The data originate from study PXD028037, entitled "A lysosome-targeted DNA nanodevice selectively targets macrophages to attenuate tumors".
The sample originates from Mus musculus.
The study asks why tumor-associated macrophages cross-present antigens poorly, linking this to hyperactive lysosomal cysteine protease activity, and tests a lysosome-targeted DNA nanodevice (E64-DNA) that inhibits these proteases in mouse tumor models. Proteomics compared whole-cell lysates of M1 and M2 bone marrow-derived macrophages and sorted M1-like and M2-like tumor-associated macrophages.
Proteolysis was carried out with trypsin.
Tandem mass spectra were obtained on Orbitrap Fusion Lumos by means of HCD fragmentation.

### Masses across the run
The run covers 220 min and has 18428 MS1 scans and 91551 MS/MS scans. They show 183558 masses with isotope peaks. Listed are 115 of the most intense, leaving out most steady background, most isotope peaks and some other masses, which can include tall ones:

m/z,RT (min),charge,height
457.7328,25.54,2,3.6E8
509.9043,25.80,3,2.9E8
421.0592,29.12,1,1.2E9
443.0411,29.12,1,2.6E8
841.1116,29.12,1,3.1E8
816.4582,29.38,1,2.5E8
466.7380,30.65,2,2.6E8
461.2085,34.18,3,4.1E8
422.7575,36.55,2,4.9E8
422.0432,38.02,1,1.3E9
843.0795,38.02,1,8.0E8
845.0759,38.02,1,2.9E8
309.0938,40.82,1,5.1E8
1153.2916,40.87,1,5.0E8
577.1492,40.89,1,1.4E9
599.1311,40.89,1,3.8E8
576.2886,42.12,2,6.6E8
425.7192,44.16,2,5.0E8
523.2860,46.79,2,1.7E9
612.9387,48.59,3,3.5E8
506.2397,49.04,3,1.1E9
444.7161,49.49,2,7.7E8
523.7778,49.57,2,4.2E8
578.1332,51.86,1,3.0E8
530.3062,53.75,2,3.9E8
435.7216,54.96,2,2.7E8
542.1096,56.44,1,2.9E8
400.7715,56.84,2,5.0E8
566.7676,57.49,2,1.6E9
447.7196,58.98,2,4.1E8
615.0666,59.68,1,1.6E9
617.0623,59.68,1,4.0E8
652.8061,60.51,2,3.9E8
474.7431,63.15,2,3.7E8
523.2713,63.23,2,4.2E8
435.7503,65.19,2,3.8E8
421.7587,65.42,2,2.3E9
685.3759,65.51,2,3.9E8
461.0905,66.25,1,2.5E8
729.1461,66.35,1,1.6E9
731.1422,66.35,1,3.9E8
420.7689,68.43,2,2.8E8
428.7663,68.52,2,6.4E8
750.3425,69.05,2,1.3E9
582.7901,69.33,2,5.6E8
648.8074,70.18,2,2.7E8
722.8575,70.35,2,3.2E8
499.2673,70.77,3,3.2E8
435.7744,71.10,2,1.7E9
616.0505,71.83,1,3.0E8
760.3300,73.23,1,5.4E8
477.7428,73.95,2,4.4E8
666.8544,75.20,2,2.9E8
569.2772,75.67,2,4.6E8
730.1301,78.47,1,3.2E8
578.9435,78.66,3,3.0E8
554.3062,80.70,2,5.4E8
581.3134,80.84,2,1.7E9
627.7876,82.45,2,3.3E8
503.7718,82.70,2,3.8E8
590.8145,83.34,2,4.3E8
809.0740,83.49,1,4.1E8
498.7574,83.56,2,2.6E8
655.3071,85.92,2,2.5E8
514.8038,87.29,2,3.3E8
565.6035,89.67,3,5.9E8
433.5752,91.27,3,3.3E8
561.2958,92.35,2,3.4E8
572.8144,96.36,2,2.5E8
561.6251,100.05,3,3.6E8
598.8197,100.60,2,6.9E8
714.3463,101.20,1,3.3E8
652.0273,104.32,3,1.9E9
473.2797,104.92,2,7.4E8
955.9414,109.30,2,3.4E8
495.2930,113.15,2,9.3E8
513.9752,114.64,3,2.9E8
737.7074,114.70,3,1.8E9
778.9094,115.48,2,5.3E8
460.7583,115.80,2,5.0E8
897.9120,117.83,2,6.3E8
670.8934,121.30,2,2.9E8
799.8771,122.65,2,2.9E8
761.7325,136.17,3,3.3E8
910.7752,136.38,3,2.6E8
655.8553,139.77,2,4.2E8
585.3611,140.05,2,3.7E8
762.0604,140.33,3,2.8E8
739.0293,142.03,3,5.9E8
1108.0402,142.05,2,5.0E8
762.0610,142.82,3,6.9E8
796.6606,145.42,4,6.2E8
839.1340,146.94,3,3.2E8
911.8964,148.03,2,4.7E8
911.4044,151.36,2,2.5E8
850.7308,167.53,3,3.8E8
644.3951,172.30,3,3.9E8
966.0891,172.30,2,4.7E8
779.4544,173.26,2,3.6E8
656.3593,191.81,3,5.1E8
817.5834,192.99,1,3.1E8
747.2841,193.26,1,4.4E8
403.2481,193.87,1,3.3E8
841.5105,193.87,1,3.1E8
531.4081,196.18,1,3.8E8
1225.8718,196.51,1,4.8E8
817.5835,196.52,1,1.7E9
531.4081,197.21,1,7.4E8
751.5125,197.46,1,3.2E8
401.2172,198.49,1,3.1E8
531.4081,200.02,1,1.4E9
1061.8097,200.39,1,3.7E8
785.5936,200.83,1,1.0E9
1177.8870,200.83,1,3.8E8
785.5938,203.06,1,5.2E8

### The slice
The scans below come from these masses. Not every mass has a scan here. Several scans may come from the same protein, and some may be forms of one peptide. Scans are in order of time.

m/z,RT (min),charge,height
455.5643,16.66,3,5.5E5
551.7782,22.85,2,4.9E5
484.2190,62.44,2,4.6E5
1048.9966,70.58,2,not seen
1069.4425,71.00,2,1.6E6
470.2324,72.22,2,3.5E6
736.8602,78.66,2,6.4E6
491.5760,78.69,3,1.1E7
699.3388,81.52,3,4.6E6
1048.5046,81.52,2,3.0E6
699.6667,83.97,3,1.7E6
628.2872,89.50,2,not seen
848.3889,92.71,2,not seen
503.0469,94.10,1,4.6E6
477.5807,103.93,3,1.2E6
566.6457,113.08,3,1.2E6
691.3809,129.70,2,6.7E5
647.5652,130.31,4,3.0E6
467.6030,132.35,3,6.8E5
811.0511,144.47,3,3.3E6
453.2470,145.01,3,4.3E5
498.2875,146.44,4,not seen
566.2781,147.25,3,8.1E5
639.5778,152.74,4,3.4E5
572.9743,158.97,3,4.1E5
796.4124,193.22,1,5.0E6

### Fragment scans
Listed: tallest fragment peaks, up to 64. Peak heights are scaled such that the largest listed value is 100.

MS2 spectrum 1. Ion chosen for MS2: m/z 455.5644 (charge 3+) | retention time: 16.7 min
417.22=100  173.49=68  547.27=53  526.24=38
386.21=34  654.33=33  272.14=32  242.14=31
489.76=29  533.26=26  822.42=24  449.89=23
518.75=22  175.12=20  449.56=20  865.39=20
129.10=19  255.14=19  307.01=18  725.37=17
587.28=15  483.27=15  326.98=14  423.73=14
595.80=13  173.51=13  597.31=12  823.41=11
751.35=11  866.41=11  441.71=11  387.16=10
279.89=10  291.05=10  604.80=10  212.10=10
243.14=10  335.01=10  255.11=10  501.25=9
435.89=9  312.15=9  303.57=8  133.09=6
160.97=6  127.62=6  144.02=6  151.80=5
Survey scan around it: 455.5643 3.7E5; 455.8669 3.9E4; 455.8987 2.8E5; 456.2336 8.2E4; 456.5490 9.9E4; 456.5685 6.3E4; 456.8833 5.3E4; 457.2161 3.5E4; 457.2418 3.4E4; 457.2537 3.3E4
Sequence: DRDRPAGGGPGGPR
Estimated confidence: 0.99
Fragment assignments:
m/z 175.12: y(1)
m/z 212.10: internal GGP
m/z 242.14: y(5)++
m/z 255.11: b(2)-NH3
m/z 255.14: y(2)-NH3
m/z 272.14: b(2)
m/z 312.15: b(5)-NH3++
m/z 386.21: y(4)
m/z 387.16: b(3)
m/z 417.22: y(13)+++
m/z 441.71: b(9)++
m/z 449.56: precursor-H2O+++
m/z 449.89: precursor-NH3+++
m/z 483.27: y(5)
m/z 489.76: y(11)++
m/z 518.75: b(11)++
m/z 526.24: b(4)-NH3
m/z 547.27: y(12)++
m/z 587.28: b(13)-NH3++
m/z 595.80: b(13)++
m/z 597.31: y(7)
m/z 654.33: y(8)
m/z 725.37: y(9)
m/z 751.35: b(7)-NH3
m/z 822.42: y(10)
m/z 865.39: b(9)-NH3

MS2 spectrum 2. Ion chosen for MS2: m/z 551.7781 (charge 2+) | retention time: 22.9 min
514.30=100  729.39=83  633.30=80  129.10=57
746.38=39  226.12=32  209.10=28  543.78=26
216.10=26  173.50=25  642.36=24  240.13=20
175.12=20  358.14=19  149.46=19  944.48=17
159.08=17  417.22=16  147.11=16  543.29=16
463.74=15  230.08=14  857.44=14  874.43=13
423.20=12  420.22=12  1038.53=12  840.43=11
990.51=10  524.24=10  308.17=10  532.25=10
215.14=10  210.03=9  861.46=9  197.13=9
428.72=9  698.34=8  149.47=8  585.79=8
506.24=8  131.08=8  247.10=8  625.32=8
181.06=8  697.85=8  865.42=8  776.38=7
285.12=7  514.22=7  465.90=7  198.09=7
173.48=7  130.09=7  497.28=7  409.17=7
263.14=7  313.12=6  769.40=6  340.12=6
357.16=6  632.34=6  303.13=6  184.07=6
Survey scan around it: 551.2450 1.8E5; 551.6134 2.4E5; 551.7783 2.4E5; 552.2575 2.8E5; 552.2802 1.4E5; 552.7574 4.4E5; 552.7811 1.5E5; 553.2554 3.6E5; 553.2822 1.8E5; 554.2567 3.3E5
Sequence: ASSQSQPLER
Estimated confidence: 0.99
Fragment assignments:
m/z 131.08: a(2)
m/z 159.08: b(2)
m/z 175.12: y(1)
m/z 285.12: internal SSQ-H2O
m/z 303.13: internal SSQ
m/z 420.22: y(7)-H2O++
m/z 463.74: y(8)-H2O++
m/z 514.30: y(4)
m/z 625.32: y(5)-NH3
m/z 642.36: y(5)
m/z 729.39: y(6)
m/z 944.48: y(8)

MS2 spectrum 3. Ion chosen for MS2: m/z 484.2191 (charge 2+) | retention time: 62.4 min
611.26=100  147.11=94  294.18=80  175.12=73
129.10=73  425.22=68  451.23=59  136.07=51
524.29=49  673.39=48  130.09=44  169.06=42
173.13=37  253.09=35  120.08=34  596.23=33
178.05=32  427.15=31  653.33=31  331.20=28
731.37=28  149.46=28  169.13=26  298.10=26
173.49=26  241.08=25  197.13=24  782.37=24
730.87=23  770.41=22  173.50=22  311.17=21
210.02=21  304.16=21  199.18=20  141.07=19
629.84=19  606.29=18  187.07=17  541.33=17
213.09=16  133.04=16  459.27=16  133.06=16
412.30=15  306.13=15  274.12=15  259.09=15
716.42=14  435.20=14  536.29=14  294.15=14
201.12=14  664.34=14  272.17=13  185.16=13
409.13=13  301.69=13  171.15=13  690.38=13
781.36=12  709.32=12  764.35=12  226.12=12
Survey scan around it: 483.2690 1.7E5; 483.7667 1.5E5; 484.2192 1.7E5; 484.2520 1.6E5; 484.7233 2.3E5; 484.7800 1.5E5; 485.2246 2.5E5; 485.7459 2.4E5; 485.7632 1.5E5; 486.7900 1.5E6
Sequence: EGGLC[Carbamidomethyl]FER
Estimated confidence: 0.99
Fragment assignments:
m/z 120.08: F immonium
m/z 133.04: C(cam) immonium
m/z 169.06: b(2)-H2O
m/z 175.12: y(1)
m/z 187.07: b(2)
m/z 304.16: y(2)
m/z 306.13: y(4)++
m/z 451.23: y(3)
m/z 611.26: y(4)
m/z 781.36: y(6)
Probably mixed in: EGEEVMFK (2+), giving y(1) 147.11, y(2) 294.18, y(3) 425.22, y(4) 524.29, y(5) 653.33, y(6) 782.37

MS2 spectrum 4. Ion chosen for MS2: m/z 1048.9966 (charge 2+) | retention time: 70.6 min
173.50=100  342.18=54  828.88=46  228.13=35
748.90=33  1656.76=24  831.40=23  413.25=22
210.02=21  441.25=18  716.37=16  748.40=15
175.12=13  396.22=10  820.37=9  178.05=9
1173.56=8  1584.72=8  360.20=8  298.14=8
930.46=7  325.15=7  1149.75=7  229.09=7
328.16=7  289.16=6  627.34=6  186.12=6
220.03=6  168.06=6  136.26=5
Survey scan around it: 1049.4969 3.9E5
Sequence: INNVPAEGENEVN[Deamidated]NELANR
Estimated confidence: 0.95
Fragment assignments:
m/z 175.12: y(1)
m/z 228.13: b(2)
m/z 229.09: internal NN
m/z 289.16: y(2)
m/z 298.14: internal PAE
m/z 325.15: b(3)-NH3
m/z 328.16: internal NNV
m/z 342.18: b(3)
m/z 360.20: y(3)
m/z 413.25: a(4)
m/z 441.25: b(4)
m/z 716.37: y(6)
m/z 820.37: y(15)-NH3++
m/z 828.88: y(15)++
m/z 831.40: y(7)
m/z 930.46: y(8)
m/z 1173.56: y(10)
m/z 1656.76: y(15)

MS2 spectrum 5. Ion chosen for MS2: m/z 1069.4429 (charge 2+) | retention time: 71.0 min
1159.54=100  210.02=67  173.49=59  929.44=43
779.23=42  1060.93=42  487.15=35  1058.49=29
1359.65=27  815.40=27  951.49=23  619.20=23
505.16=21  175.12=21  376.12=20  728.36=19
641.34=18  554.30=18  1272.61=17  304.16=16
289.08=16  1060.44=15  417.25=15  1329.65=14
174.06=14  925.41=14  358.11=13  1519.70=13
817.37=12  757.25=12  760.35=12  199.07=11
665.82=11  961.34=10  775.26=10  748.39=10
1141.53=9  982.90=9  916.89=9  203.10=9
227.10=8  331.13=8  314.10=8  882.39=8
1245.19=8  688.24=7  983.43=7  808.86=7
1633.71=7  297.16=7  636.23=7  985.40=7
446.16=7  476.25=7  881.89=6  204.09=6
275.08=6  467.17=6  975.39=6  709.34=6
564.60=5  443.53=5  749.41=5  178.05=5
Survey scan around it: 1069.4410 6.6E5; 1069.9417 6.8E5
Sequence: [Acetyl]-MDSENC[Carbamidomethyl]SITENSSSHLER
Estimated confidence: 0.99
Fragment assignments:
m/z 174.06: b(1)
m/z 175.12: y(1)
m/z 275.08: internal NC[Carbamidomethyl]
m/z 289.08: b(2)
m/z 304.16: y(2)
m/z 331.13: internal SEN
m/z 358.11: b(3)-H2O
m/z 376.12: b(3)
m/z 417.25: y(3)
m/z 487.15: b(4)-H2O
m/z 505.16: b(4)
m/z 554.30: y(4)
m/z 619.20: b(5)
m/z 641.34: y(5)
m/z 728.36: y(6)
m/z 760.35: y(13)++
m/z 779.23: b(6)
m/z 808.86: y(14)-NH3++
m/z 815.40: y(7)
m/z 817.37: y(14)++
m/z 881.89: y(15)++
m/z 882.39: y(15)++ 13C
m/z 916.89: y(16)-NH3++
m/z 925.41: y(16)++
m/z 929.44: y(8)
m/z 961.34: b(8)-H2O
m/z 982.90: y(17)++
m/z 1058.49: y(9)
m/z 1060.44: precursor-H2O++
m/z 1060.93: precursor-NH3++
m/z 1141.53: y(10)-H2O
m/z 1159.54: y(10)
m/z 1272.61: y(11)
m/z 1359.65: y(12)
m/z 1519.70: y(13)
m/z 1633.71: y(14)

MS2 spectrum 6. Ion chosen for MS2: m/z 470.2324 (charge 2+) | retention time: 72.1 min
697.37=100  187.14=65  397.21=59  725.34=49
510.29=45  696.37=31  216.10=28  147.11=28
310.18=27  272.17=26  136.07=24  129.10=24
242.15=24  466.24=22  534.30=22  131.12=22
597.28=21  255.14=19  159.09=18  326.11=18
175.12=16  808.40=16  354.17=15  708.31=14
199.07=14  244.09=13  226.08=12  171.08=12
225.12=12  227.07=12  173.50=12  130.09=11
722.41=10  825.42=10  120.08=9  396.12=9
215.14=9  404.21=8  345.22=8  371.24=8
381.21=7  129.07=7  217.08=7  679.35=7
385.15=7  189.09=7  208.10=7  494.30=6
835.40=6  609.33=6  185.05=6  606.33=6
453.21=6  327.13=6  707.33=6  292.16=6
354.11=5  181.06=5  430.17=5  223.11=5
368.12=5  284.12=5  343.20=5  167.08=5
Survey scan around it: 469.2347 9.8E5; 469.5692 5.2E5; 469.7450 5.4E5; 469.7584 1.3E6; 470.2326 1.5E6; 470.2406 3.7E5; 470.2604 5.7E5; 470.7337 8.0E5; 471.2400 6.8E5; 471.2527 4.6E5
Sequence: NEWISYK
Estimated confidence: 0.99
Fragment assignments:
m/z 129.10: y(1)-H2O
m/z 130.09: y(1)-NH3
m/z 136.07: Y immonium
m/z 147.11: y(1)
m/z 159.09: W immonium
m/z 216.10: a(2)
m/z 226.08: b(2)-H2O
m/z 227.07: b(2)-NH3
m/z 244.09: b(2)
m/z 292.16: y(2)-H2O
m/z 310.18: y(2)
m/z 397.21: y(3)
m/z 430.17: b(3)
m/z 510.29: y(4)
m/z 679.35: y(5)-NH3
m/z 696.37: y(5)
m/z 825.42: y(6)
Probably mixed in: TIQMGSFR (2+), giving y(1) 175.12, b(2) 215.14, b(3) 343.20, y(4) 466.24, y(5) 597.28, y(6) 725.34

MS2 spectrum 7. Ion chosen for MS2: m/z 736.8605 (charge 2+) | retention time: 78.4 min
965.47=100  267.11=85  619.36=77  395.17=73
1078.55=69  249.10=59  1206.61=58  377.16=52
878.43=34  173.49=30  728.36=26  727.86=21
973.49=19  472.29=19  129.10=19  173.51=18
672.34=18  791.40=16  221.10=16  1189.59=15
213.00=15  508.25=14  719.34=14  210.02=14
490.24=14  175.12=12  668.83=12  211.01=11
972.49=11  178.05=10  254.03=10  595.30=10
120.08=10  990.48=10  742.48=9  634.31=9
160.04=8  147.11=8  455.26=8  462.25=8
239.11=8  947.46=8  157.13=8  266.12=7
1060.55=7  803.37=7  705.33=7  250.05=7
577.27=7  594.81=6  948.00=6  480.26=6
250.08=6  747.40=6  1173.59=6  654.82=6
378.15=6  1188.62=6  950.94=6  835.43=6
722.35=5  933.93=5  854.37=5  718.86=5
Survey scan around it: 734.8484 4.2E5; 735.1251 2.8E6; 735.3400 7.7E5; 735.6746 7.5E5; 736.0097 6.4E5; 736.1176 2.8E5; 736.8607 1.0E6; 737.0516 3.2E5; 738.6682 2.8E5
Sequence: EHQISSGDFPSLR
Estimated confidence: 0.99
Fragment assignments:
m/z 120.08: F immonium
m/z 175.12: y(1)
m/z 239.11: a(2)
m/z 249.10: b(2)-H2O
m/z 266.12: internal HQ
m/z 267.11: b(2)
m/z 377.16: b(3)-H2O
m/z 395.17: b(3)
m/z 455.26: y(4)-NH3
m/z 472.29: y(4)
m/z 480.26: a(4)
m/z 490.24: b(4)-H2O
m/z 508.25: b(4)
m/z 577.27: b(5)-H2O
m/z 594.81: y(11)-H2O++
m/z 619.36: y(5)
m/z 672.34: y(12)++
m/z 727.86: precursor-H2O++
m/z 728.36: precursor-H2O++ 13C
m/z 791.40: y(7)
m/z 854.37: b(8)
m/z 878.43: y(8)
m/z 947.46: y(9)-H2O
m/z 965.47: y(9)
m/z 1060.55: y(10)-H2O
m/z 1078.55: y(10)
m/z 1189.59: y(11)-NH3
m/z 1206.61: y(11)

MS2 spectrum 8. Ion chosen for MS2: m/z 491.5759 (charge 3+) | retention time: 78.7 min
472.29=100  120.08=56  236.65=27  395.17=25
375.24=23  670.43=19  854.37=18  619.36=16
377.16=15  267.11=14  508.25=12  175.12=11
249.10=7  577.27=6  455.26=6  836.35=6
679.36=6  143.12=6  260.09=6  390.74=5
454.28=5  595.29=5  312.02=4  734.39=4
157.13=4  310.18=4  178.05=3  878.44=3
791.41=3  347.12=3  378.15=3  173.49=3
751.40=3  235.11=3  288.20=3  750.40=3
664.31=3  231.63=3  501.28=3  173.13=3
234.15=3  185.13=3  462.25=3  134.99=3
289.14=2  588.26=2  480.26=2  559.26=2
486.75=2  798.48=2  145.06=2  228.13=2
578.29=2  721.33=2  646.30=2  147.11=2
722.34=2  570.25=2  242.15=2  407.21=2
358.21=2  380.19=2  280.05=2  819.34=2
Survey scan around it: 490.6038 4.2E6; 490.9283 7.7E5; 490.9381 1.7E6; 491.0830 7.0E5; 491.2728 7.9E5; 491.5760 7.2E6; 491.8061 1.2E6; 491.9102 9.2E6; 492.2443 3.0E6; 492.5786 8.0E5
Same neutral mass as scan 7, at another charge and at about the same time. The peaks in common include scan 7's b(3), b(4), b(8), y(1), y(4), y(5), y(7) and y(8).
Sequence: EHQISSGDFPSLR
Estimated confidence: 0.99
Fragment assignments:
m/z 120.08: F immonium
m/z 145.06: internal SG
m/z 175.12: y(1)
m/z 228.13: y(4)-NH3++
m/z 236.65: y(4)++
m/z 242.15: internal QI
m/z 249.10: b(2)-H2O
m/z 260.09: internal SGD
m/z 267.11: b(2)
m/z 288.20: y(2)
m/z 289.14: b(5)-H2O++
m/z 310.18: y(5)++
m/z 347.12: internal SSGD
m/z 358.21: y(3)-NH3
m/z 375.24: y(3)
m/z 377.16: b(3)-H2O
m/z 395.17: b(3)
m/z 454.28: y(4)-H2O
m/z 455.26: y(4)-NH3
m/z 472.29: y(4)
m/z 480.26: a(4)
m/z 508.25: b(4)
m/z 577.27: b(5)-H2O
m/z 595.29: b(5)
m/z 619.36: y(5)
m/z 664.31: b(6)-H2O
m/z 721.33: b(7)-H2O
m/z 734.39: y(6)
m/z 791.41: y(7)
m/z 836.35: b(8)-H2O
m/z 854.37: b(8)
m/z 878.44: y(8)

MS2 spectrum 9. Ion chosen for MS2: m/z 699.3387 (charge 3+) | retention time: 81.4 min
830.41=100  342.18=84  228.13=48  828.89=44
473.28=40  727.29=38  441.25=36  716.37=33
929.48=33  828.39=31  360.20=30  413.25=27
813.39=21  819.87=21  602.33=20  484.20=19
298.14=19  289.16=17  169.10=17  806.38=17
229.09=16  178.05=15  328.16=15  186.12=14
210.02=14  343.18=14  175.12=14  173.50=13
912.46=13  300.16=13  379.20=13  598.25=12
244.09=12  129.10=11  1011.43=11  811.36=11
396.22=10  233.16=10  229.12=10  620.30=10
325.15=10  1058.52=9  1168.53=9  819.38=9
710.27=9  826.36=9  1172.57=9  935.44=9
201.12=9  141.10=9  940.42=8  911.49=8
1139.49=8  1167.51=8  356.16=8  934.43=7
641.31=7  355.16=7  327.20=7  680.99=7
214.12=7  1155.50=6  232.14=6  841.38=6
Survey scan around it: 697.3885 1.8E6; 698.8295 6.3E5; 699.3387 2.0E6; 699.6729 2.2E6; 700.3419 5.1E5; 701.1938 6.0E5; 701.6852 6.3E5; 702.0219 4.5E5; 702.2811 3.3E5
Relative to scan 4, the neutral mass is about 0.98 Da lighter. The peaks in common include that scan's b(2), b(3), b(4), y(1), y(2), y(3) and y(6). Moved by the same mass, divided by the ion's charge: scan 4's y(7) to 830.41, y(8) to 929.48, y(10) to 1172.57, y(15)++ to 828.39.
Sequence: INNVPAEGENEVNNELANR
Estimated confidence: 0.99
Fragment assignments:
m/z 141.10: internal PA-CO
m/z 169.10: internal PA
m/z 175.12: y(1)
m/z 186.12: internal NV-CO
m/z 201.12: internal EV-CO
m/z 214.12: internal NV
m/z 228.13: b(2)
m/z 229.09: internal NN
m/z 229.12: internal EV
m/z 244.09: internal EN
m/z 289.16: y(2)
m/z 298.14: internal PAE
m/z 325.15: b(3)-NH3
m/z 328.16: internal NNV
m/z 342.18: b(3)
m/z 343.18: y(3)-NH3
m/z 355.16: internal PAEG
m/z 360.20: y(3)
m/z 413.25: a(4)
m/z 441.25: b(4)
m/z 473.28: y(4)
m/z 484.20: internal PAEGE
m/z 598.25: internal PAEGEN
m/z 602.33: y(5)
m/z 716.37: y(6)
m/z 813.39: y(7)-NH3
m/z 819.38: y(15)-H2O++
m/z 819.87: y(15)-NH3++
m/z 828.39: y(15)++
m/z 828.89: y(15)++ 13C
m/z 830.41: y(7)
m/z 912.46: y(8)-NH3
m/z 929.48: y(8)
m/z 1058.52: y(9)
m/z 1172.57: y(10)

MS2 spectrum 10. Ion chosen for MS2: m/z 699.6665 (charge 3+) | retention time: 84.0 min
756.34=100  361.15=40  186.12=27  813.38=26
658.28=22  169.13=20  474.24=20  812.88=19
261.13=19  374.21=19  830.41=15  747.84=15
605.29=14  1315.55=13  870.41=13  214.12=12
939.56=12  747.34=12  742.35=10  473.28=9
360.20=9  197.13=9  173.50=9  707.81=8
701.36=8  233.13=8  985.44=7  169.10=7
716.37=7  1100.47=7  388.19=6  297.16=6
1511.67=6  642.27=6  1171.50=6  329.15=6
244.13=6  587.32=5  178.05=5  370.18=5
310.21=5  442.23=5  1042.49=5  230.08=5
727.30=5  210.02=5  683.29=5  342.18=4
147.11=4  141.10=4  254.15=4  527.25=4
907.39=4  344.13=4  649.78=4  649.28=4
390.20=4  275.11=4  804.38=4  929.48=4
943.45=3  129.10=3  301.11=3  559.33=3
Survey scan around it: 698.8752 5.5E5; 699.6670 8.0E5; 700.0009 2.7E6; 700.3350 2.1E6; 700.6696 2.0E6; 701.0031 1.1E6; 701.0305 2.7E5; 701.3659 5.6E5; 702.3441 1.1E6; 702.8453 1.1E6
Sequence: IN[Deamidated]NVPAEGENEVNNELANR
Estimated confidence: 0.45
Competing matches: INN[Deamidated]VPAEGENEVNNELANR (0.30); INNVPAEGEN[Deamidated]EVNNELANR (0.10); anything else (0.15)
Too few site-determining ions to place the modification firmly.
Fragment assignments for the first candidate:
m/z 360.20: y(3)
m/z 442.23: b(4)
m/z 473.28: y(4)
m/z 716.37: y(6)
m/z 813.38: y(7)-NH3
m/z 830.41: y(7)
m/z 929.48: y(8)

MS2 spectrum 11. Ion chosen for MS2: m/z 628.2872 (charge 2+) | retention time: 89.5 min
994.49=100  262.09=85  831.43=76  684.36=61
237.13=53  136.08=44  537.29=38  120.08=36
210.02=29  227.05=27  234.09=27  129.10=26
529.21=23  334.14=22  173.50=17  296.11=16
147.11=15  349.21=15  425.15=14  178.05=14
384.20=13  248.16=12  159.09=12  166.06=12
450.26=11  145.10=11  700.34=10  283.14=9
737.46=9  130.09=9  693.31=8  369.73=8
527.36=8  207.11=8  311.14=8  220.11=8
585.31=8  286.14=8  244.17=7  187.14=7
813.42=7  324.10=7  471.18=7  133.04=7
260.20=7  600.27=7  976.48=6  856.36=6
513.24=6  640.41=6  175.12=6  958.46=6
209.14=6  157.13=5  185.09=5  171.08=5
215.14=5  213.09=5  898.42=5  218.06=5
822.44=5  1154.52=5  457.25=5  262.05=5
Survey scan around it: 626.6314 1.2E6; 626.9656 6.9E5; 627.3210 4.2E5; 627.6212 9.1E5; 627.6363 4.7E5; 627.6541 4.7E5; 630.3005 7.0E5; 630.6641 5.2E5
Sequence: TC[Carbamidomethyl]YFFSTTTK
Estimated confidence: 0.99
Fragment assignments:
m/z 120.08: F immonium
m/z 129.10: y(1)-H2O
m/z 130.09: y(1)-NH3
m/z 133.04: C(cam) immonium
m/z 136.08: Y immonium
m/z 147.11: y(1)
m/z 234.09: a(2)
m/z 248.16: y(2)
m/z 262.09: b(2)
m/z 283.14: internal YF-CO
m/z 296.11: internal C[Carbamidomethyl]Y-CO
m/z 311.14: internal YF
m/z 324.10: internal C[Carbamidomethyl]Y
m/z 349.21: y(3)
m/z 425.15: b(3)
m/z 450.26: y(4)
m/z 537.29: y(5)
m/z 684.36: y(6)
m/z 813.42: y(7)-H2O
m/z 831.43: y(7)
m/z 976.48: y(8)-H2O
m/z 994.49: y(8)
m/z 1154.52: y(9)

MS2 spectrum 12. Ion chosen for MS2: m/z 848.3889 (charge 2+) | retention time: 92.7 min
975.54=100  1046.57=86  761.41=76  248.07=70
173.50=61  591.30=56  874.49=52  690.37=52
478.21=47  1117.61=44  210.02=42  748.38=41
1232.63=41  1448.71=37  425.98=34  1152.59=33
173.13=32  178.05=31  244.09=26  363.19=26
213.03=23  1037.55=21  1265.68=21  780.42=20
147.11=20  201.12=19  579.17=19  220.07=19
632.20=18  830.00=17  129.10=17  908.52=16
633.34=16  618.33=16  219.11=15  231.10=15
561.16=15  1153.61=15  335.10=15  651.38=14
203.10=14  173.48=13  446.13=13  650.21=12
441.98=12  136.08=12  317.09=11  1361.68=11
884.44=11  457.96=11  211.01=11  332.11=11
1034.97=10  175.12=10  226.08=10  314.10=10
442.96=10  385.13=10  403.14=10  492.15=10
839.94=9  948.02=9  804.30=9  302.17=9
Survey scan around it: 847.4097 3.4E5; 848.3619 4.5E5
Sequence: SC[Carbamidomethyl]SEDAATLAVIDSEK
Estimated confidence: 0.99
Fragment assignments:
m/z 129.10: y(1)-H2O
m/z 147.11: y(1)
m/z 220.07: a(2)
m/z 248.07: b(2)
m/z 314.10: internal SED-H2O
m/z 317.09: b(3)-H2O
m/z 332.11: internal SED
m/z 335.10: b(3)
m/z 363.19: y(3)
m/z 403.14: internal SEDA
m/z 446.13: b(4)-H2O
m/z 478.21: y(4)
m/z 561.16: b(5)-H2O
m/z 579.17: b(5)
m/z 591.30: y(5)
m/z 632.20: b(6)-H2O
m/z 650.21: b(6)
m/z 690.37: y(6)
m/z 761.41: y(7)
m/z 874.49: y(8)
m/z 975.54: y(9)
m/z 1046.57: y(10)
m/z 1117.61: y(11)
m/z 1232.63: y(12)
m/z 1361.68: y(13)
m/z 1448.71: y(14)

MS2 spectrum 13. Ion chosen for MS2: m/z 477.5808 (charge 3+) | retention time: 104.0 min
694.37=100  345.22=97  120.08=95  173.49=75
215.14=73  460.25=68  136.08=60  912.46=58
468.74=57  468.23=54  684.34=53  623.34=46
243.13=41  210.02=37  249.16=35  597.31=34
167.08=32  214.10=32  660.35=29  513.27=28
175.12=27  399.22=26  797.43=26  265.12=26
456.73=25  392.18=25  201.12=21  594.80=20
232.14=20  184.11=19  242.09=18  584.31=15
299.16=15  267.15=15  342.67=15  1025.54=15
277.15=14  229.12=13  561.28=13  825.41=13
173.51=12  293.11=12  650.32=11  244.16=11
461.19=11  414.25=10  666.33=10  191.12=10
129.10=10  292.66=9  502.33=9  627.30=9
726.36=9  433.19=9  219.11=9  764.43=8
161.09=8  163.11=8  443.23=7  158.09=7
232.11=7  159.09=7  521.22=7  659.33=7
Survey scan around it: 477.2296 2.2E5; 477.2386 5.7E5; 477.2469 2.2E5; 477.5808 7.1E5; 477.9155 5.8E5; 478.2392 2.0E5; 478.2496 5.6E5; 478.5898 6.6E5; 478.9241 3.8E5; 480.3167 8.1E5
Sequence: IEYLDLSHN[Deamidated]GLR
Estimated confidence: 0.99
Fragment assignments:
m/z 136.08: Y immonium
m/z 158.09: y(1)-NH3
m/z 175.12: y(1)
m/z 201.12: internal LS
m/z 215.14: a(2)
m/z 229.12: internal LD
m/z 243.13: b(2)
m/z 249.16: internal YL-CO
m/z 265.12: internal EY-CO
m/z 277.15: internal YL
m/z 293.11: internal EY
m/z 299.16: y(5)++
m/z 342.67: y(6)++
m/z 345.22: y(3)
m/z 392.18: internal YLD
m/z 399.22: y(7)++
m/z 443.23: y(4)-NH3
m/z 456.73: y(8)++
m/z 460.25: y(4)
m/z 513.27: y(9)++
m/z 521.22: internal EYLD
m/z 594.80: y(10)++
m/z 597.31: y(5)
m/z 650.32: y(11)-H2O++
m/z 659.33: y(11)++
m/z 666.33: y(6)-H2O
m/z 684.34: y(6)
m/z 797.43: y(7)
m/z 912.46: y(8)
m/z 1025.54: y(9)

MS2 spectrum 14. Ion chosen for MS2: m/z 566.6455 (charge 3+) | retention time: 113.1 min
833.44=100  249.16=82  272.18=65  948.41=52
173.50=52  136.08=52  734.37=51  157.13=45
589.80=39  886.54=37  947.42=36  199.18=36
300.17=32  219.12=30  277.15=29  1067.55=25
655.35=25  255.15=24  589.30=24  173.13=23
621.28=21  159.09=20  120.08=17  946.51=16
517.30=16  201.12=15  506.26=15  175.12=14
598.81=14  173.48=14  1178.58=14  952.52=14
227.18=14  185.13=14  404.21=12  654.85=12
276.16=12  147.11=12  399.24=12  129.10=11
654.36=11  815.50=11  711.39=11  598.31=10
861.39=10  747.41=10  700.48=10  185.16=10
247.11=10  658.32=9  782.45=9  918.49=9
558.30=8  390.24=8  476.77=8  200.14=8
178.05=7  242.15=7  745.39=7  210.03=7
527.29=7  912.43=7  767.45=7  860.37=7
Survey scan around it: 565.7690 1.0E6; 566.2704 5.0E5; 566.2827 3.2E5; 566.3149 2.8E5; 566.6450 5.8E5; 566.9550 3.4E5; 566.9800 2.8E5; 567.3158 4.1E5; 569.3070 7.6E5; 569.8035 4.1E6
Sequence: YILIQDGGALHIGAEK
Estimated confidence: 0.99
Fragment assignments:
m/z 129.10: y(1)-H2O
m/z 136.08: Y immonium
m/z 147.11: y(1)
m/z 242.15: internal GAL
m/z 249.16: a(2)
m/z 277.15: b(2)
m/z 390.24: b(3)
m/z 404.21: y(4)
m/z 476.77: y(10)++
m/z 517.30: y(5)
m/z 589.30: y(12)-H2O++
m/z 589.80: y(12)-NH3++
m/z 598.31: y(12)++
m/z 598.81: y(12)++ 13C
m/z 654.36: y(6)
m/z 654.85: y(13)++
m/z 711.39: y(14)++
m/z 767.45: y(7)
m/z 952.52: y(10)
m/z 1067.55: y(11)
m/z 1178.58: y(12)-NH3
Probably mixed in: WLVLDTETR (2+), giving y(1) 175.12, y(2) 276.16, b(2) 300.17, b(3) 399.24, y(4) 506.26, y(5) 621.28, y(6) 734.37, y(7) 833.44, y(8) 946.51

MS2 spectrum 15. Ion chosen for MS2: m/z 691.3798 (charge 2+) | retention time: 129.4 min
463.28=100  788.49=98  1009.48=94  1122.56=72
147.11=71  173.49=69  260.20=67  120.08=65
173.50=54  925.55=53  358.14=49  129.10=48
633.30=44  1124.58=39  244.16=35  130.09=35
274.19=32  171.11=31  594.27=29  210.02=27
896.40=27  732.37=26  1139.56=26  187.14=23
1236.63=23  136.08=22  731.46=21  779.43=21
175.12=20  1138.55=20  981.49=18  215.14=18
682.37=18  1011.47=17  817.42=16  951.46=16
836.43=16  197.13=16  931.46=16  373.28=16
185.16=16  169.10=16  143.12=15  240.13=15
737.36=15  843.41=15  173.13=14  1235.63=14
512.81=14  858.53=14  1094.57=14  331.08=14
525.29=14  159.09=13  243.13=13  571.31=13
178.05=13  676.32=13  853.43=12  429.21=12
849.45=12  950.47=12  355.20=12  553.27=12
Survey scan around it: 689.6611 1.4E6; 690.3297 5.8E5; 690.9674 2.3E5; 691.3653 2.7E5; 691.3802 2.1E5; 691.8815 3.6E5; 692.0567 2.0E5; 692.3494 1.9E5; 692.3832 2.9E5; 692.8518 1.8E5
Sequence: C[Pyro-carbamidomethyl]ITVHGTSGLLIK
Estimated confidence: 0.70
Competing matches: anything else (0.30)
Fragment assignments:
m/z 129.10: y(1)-H2O
m/z 130.09: y(1)-NH3
m/z 143.12: internal GL-CO
m/z 147.11: y(1)
m/z 171.11: internal GL
m/z 187.14: internal IT-CO
m/z 197.13: internal IT-H2O
m/z 215.14: internal IT
m/z 260.20: y(2)
m/z 358.14: b(3)
m/z 373.28: y(3)
m/z 463.28: y(9)++
m/z 512.81: y(10)++
m/z 594.27: b(5)
m/z 682.37: precursor-H2O++
m/z 731.46: y(7)
m/z 788.49: y(8)
m/z 896.40: b(9)
m/z 925.55: y(9)
m/z 1009.48: b(10)
m/z 1094.57: a(11)
m/z 1122.56: b(11)
m/z 1235.63: b(12)

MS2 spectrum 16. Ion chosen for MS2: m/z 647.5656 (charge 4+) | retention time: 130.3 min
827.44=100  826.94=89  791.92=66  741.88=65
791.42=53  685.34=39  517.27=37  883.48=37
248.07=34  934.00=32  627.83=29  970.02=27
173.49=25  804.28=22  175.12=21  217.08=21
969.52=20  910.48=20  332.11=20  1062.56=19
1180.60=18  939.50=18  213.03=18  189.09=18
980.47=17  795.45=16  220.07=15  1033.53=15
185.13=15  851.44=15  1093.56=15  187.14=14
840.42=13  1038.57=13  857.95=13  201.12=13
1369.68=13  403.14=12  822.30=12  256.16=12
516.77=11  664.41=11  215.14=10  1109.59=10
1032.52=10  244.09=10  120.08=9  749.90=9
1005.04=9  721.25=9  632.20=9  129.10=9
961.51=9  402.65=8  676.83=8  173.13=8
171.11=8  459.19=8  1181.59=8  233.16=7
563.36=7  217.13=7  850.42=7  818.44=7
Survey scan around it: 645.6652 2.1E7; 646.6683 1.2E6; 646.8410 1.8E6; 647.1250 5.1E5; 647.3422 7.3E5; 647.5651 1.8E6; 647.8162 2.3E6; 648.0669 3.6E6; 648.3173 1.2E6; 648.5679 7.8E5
Compared with scan 12, the neutral mass is about 891.47 Da heavier. Recurring here: scan 12's b(2). Shifted by that mass: that scan's y(1) to 1038.57 (y(8) here), y(4) to 1369.68 (y(11) here).
Sequence: SC[Carbamidomethyl]SEDAATLAVIDSEKDMTFLKR
Estimated confidence: 0.99
Fragment assignments:
m/z 120.08: F immonium
m/z 171.11: internal AV
m/z 175.12: y(1)
m/z 185.13: internal LA
m/z 187.14: internal TL-CO
m/z 189.09: internal SE-CO
m/z 215.14: internal TL
m/z 217.08: internal SE
m/z 220.07: a(2)
m/z 248.07: b(2)
m/z 332.11: internal SED
m/z 403.14: internal SEDA
m/z 563.36: y(4)
m/z 627.83: y(10)++
m/z 632.20: b(6)-H2O
m/z 664.41: y(5)
m/z 676.83: y(11)-NH3++
m/z 685.34: y(11)++
m/z 721.25: b(7)
m/z 741.88: y(12)++
m/z 791.42: y(13)++
m/z 791.92: y(13)++ 13C
m/z 795.45: y(6)
m/z 804.28: b(8)-H2O
m/z 822.30: b(8)
m/z 826.94: y(14)++
m/z 827.44: y(14)++ 13C
m/z 883.48: y(15)++
m/z 910.48: y(7)
m/z 934.00: y(16)++
m/z 969.52: y(17)++
m/z 970.02: y(17)++ 13C
m/z 1005.04: y(18)++
m/z 1038.57: y(8)
m/z 1062.56: y(19)++
m/z 1369.68: y(11)

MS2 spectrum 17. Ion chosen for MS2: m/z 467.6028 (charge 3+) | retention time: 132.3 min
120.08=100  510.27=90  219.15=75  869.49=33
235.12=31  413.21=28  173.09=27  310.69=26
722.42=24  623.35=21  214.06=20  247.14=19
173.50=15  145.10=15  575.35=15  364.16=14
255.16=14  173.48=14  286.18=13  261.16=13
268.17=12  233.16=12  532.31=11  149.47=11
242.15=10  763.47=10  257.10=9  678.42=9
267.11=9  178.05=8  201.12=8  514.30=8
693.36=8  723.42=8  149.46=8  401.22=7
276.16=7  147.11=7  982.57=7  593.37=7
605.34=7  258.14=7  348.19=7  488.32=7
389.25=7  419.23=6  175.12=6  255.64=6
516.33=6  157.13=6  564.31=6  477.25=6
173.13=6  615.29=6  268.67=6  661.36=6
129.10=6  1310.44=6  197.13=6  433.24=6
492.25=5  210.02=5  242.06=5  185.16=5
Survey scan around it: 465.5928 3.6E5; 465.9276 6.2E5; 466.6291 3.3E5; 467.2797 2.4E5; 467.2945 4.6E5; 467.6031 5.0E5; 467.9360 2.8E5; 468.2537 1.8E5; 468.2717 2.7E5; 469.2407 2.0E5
Sequence: FVTAIFVLPHEK
Estimated confidence: 0.99
Fragment assignments:
m/z 120.08: F immonium
m/z 129.10: y(1)-H2O
m/z 145.10: internal TA-CO
m/z 147.11: y(1)
m/z 173.09: internal TA
m/z 173.13: internal VT-CO
m/z 201.12: internal VT
m/z 219.15: a(2)
m/z 233.16: internal IF-CO
m/z 235.12: internal PH
m/z 247.14: b(2)
m/z 255.64: y(4)++
m/z 258.14: y(2)-H2O
m/z 261.16: internal IF
m/z 267.11: internal HE
m/z 268.17: internal TAI-H2O
m/z 276.16: y(2)
m/z 286.18: internal TAI
m/z 348.19: b(3)
m/z 364.16: internal PHE
m/z 401.22: b(4)-H2O
m/z 413.21: y(3)
m/z 419.23: b(4)
m/z 433.24: internal TAIF
m/z 477.25: internal LPHE
m/z 492.25: y(4)-H2O
m/z 510.27: y(4)
m/z 514.30: b(5)-H2O
m/z 532.31: b(5)
m/z 605.34: y(5)-H2O
m/z 623.35: y(5)
m/z 661.36: b(6)-H2O
m/z 722.42: y(6)
m/z 869.49: y(7)
m/z 982.57: y(8)

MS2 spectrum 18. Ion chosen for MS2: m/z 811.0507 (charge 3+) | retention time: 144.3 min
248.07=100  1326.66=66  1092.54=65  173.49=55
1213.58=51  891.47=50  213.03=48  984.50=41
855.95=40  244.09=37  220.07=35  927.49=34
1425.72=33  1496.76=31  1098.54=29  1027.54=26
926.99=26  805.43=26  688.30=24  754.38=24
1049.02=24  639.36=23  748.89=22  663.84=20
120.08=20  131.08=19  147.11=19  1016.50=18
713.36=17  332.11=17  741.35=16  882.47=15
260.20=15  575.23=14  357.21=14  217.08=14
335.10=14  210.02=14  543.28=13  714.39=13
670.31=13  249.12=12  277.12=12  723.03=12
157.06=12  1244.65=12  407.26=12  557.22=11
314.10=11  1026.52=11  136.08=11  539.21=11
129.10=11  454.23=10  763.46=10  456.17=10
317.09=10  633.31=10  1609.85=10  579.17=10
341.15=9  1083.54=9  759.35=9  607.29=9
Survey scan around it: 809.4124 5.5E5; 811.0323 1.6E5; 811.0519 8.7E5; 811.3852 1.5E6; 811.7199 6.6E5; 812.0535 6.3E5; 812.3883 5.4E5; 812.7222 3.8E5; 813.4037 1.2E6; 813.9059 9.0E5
Relative to scan 16, this peptide measures about 156.10 Da lighter. The peaks in common include that scan's b(2). Moved by the same mass: scan 16's y(4) to 407.26 (y(3) here), y(6) to 639.36 (y(5) here), y(7) to 754.38 (y(6) here), y(8) to 882.47 (y(7) here), y(11) to 1213.58 (y(10) here).
Sequence: SC[Carbamidomethyl]SEDAATLAVIDSEKDMTFLK
Estimated confidence: 0.99
Fragment assignments:
m/z 120.08: F immonium
m/z 129.10: y(1)-H2O
m/z 147.11: y(1)
m/z 217.08: internal SE
m/z 220.07: a(2)
m/z 248.07: b(2)
m/z 249.12: internal TF
m/z 260.20: y(2)
m/z 314.10: internal SED-H2O
m/z 317.09: b(3)-H2O
m/z 332.11: internal SED
m/z 335.10: b(3)
m/z 357.21: internal AATL
m/z 407.26: y(3)
m/z 579.17: b(5)
m/z 607.29: y(10)++
m/z 639.36: y(5)
m/z 663.84: y(11)++
m/z 713.36: y(12)++
m/z 748.89: y(13)++
m/z 754.38: y(6)
m/z 805.43: y(14)++
m/z 855.95: y(15)++
m/z 882.47: y(7)
m/z 891.47: y(16)++
m/z 926.99: y(17)++
m/z 927.49: y(17)++ 13C
m/z 984.50: y(18)++
m/z 1049.02: y(19)++
m/z 1083.54: y(20)-H2O++
m/z 1092.54: y(20)++
m/z 1098.54: y(9)
m/z 1213.58: y(10)
m/z 1326.66: y(11)
m/z 1425.72: y(12)
m/z 1496.76: y(13)
m/z 1609.85: y(14)

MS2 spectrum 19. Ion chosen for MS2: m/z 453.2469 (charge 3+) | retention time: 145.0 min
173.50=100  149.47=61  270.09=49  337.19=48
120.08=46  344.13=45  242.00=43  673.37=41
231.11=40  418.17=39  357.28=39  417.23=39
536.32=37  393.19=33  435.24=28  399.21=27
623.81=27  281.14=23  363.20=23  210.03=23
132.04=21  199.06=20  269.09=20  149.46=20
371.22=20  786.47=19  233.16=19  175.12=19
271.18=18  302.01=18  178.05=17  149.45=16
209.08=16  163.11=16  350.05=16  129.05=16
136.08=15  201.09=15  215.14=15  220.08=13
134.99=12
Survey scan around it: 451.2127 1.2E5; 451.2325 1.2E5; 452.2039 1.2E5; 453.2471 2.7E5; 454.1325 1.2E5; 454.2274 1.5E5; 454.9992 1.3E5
Sequence: [Gln->pyro-Glu]-QFAEILHFTLR
Estimated confidence: 0.90
Fragment assignments:
m/z 120.08: F immonium
m/z 175.12: y(1)
m/z 231.11: a(2)
m/z 271.18: y(2)-NH3
m/z 337.19: y(5)++
m/z 536.32: y(4)
m/z 673.37: y(5)
m/z 786.47: y(6)

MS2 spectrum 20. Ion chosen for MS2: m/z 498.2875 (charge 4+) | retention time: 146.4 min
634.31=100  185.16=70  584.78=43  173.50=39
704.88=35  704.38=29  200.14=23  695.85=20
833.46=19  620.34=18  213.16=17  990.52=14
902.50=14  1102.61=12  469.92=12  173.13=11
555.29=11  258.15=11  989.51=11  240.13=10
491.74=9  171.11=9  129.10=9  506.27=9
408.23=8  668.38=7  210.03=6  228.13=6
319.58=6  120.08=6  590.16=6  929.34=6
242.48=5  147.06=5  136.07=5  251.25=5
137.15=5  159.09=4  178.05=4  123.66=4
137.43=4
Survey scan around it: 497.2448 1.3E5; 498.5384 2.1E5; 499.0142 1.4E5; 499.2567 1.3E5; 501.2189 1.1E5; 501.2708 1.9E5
Sequence: LVIGSLPAHLSPHLFGGFK
Estimated confidence: 0.99
Fragment assignments:
m/z 120.08: F immonium
m/z 129.10: y(1)-H2O
m/z 185.16: a(2)
m/z 213.16: b(2)
m/z 240.13: internal IGS-H2O
m/z 258.15: internal IGS
m/z 408.23: y(4)
m/z 469.92: y(13)+++
m/z 506.27: internal PAHLS
m/z 555.29: y(5)
m/z 620.34: y(11)++
m/z 668.38: y(6)
m/z 704.38: y(13)++
m/z 704.88: y(13)++ 13C
m/z 902.50: y(8)
m/z 989.51: y(9)
m/z 1102.61: y(10)

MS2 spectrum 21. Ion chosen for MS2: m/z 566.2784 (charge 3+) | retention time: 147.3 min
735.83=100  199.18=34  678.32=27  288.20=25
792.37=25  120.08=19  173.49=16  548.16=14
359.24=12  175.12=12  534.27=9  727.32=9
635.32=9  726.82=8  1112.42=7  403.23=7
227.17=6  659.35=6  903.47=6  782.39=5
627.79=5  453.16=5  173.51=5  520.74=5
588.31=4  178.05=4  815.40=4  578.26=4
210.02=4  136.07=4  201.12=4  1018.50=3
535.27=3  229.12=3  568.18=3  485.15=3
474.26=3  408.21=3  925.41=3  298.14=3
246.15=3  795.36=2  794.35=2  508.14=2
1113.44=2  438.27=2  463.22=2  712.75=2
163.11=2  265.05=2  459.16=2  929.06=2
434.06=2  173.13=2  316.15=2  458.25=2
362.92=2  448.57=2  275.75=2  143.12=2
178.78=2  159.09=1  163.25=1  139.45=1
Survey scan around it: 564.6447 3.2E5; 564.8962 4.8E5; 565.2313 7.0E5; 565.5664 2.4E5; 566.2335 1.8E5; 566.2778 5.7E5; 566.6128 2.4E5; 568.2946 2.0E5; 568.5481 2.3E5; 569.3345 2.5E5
Sequence: LLDTVDDMLANDIAR + a sodium ion in place of a proton (+21.982 Da) (site open)
Estimated confidence: 0.90
Fragment assignments:
m/z 173.13: internal TV-CO
m/z 175.12: y(1)
m/z 199.18: a(2)
m/z 201.12: internal TV
m/z 227.17: b(2)
m/z 229.12: internal LD
m/z 246.15: y(2)
m/z 359.24: y(3)
m/z 453.16: internal TVDD[Cation:Na]
m/z 474.26: y(4)
m/z 520.74: y(9)++
m/z 578.26: y(10)++
m/z 588.31: y(5)
m/z 627.79: y(11)++
m/z 659.35: y(6)
m/z 678.32: y(12)++
m/z 726.82: y(13)-H2O++
m/z 727.32: y(13)-NH3++
m/z 735.83: y(13)++
m/z 792.37: y(14)++
m/z 794.35: b(7)
m/z 795.36: b(7) 13C
m/z 903.47: y(8)
m/z 925.41: b(8)

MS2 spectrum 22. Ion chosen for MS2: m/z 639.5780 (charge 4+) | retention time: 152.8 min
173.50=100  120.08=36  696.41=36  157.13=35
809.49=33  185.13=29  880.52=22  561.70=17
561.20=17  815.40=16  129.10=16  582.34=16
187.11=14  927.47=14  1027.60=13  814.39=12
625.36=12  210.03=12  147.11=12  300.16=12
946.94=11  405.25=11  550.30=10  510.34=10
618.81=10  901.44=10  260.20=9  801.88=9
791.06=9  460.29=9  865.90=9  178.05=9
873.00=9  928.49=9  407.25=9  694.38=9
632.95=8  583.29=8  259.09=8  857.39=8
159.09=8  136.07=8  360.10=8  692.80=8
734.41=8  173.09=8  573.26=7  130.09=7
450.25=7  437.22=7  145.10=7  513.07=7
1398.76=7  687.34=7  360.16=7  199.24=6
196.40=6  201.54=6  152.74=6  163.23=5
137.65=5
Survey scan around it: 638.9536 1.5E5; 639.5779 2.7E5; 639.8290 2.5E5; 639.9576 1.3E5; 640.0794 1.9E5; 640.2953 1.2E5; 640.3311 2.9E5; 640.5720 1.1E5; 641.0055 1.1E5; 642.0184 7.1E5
Sequence: LADVDKDGLLDDEEFALAN[Deamidated]HLIK
Estimated confidence: 0.98
Fragment assignments:
m/z 120.08: F immonium
m/z 129.10: y(1)-H2O
m/z 130.09: y(1)-NH3
m/z 147.11: y(1)
m/z 157.13: a(2)
m/z 185.13: b(2)
m/z 260.20: y(2)
m/z 300.16: b(3)
m/z 360.10: internal DDE
m/z 405.25: y(7)++
m/z 437.22: internal LAN[Deamidated]H
m/z 510.34: y(4)
m/z 625.36: y(5)
m/z 696.41: y(6)
m/z 791.06: y(21)+++
m/z 809.49: y(7)
m/z 814.39: b(8)
m/z 880.52: y(8)
m/z 927.47: b(9)
m/z 1027.60: y(9)

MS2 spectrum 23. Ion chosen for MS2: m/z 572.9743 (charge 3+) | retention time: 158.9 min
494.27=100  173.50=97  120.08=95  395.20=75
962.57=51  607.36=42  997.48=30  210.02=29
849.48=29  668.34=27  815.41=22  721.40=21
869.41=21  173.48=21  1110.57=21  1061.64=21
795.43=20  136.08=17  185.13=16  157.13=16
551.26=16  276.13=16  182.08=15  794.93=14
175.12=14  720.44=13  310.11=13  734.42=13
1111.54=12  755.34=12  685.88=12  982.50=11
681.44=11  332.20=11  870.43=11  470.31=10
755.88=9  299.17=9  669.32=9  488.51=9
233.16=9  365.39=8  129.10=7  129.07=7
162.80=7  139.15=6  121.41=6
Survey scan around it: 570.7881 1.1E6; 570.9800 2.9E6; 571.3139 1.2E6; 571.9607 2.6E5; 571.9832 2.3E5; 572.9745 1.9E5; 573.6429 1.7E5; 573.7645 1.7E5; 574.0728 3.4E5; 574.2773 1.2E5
Sequence: GAFADGHVLELLVGYR
Estimated confidence: 0.99
Fragment assignments:
m/z 120.08: F immonium
m/z 129.07: b(2)
m/z 136.08: Y immonium
m/z 175.12: y(1)
m/z 276.13: b(3)
m/z 310.11: internal DGH
m/z 395.20: y(3)
m/z 494.27: y(4)
m/z 607.36: y(5)
m/z 685.88: y(12)++
m/z 720.44: y(6)
m/z 721.40: y(13)++
m/z 755.34: b(8)
m/z 794.93: y(14)++
m/z 795.43: y(14)++ 13C
m/z 849.48: y(7)
m/z 962.57: y(8)
m/z 997.48: b(10)
m/z 1061.64: y(9)
m/z 1110.57: b(11)

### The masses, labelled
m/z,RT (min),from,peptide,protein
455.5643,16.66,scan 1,DRDRPAGGGPGGPR,Znrf2
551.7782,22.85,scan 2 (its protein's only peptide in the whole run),ASSQSQPLER,Osbpl2 (rests on one peptide)
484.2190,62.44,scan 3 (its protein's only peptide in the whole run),EGGLC[Carbamidomethyl]FER,Spsb2 (rests on one peptide)
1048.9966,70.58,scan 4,INNVPAEGENEVN[Deamidated]NELANR,Cyrib
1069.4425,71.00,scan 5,[Acetyl]-MDSENC[Carbamidomethyl]SITENSSSHLER,Cd69
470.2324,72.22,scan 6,NEWISYK,Cd69
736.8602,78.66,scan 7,EHQISSGDFPSLR,Ehd1
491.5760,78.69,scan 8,EHQISSGDFPSLR,Ehd1
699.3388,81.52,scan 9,INNVPAEGENEVNNELANR,Cyrib
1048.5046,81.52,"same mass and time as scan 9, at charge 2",INNVPAEGENEVNNELANR,Cyrib
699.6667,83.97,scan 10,IN[Deamidated]NVPAEGENEVNNELANR (site uncertain),Cyrib
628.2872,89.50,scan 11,TC[Carbamidomethyl]YFFSTTTK,Cd69
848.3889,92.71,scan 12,SC[Carbamidomethyl]SEDAATLAVIDSEK,Cd69
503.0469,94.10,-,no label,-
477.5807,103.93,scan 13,IEYLDLSHN[Deamidated]GLR,Nisch
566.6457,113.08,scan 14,YILIQDGGALHIGAEK,Cemip2
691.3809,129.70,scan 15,C[Pyro-carbamidomethyl]ITVHGTSGLLIK (uncertain),"Cemip2, if the peptide is right"
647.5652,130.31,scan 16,SC[Carbamidomethyl]SEDAATLAVIDSEKDMTFLKR,Cd69
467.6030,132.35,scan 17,FVTAIFVLPHEK,Nisch
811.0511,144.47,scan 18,SC[Carbamidomethyl]SEDAATLAVIDSEKDMTFLK,Cd69
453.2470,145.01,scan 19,[Gln->pyro-Glu]-QFAEILHFTLR,Cyrib
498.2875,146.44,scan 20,LVIGSLPAHLSPHLFGGFK,Znrf2
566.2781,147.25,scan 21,LLDTVDDMLANDIAR + a sodium ion in place of a proton (+21.982 Da) (site open),Ehd1
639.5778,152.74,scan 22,LADVDKDGLLDDEEFALAN[Deamidated]HLIK,Ehd1
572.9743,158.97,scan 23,GAFADGHVLELLVGYR,Nisch
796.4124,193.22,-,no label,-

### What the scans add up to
- Scans 1 and 20: 2 peptides of E3 ubiquitin-protein ligase ZNRF2 (Znrf2, Q71FD5). These scans cover residues 123-155 of its 238 residues.
- Scans 4, 9, 10 and 19: 2 peptides of CYFIP-related Rac1 interactor B (Cyrib, Q921M7). These scans cover residues 131-141 and 168-186 of its 324 residues.
- Scans 5, 6, 11, 12, 16 and 18: 6 peptides of Early activation antigen CD69 (Cd69, P37217). These scans cover residues 1-18, 87-93, 95-104 and 112-134 of its 199 residues.
- Scans 7, 8, 21 and 22: 3 peptides of EH domain-containing protein 1 (Ehd1, Q9WVK4). These scans cover residues 345-357, 378-392 and 487-509 of its 534 residues.
- Scans 13, 17 and 23: 3 peptides of Nischarin (Nisch, Q80TM9). These scans cover residues 314-325 and 964-991 of its 1593 residues.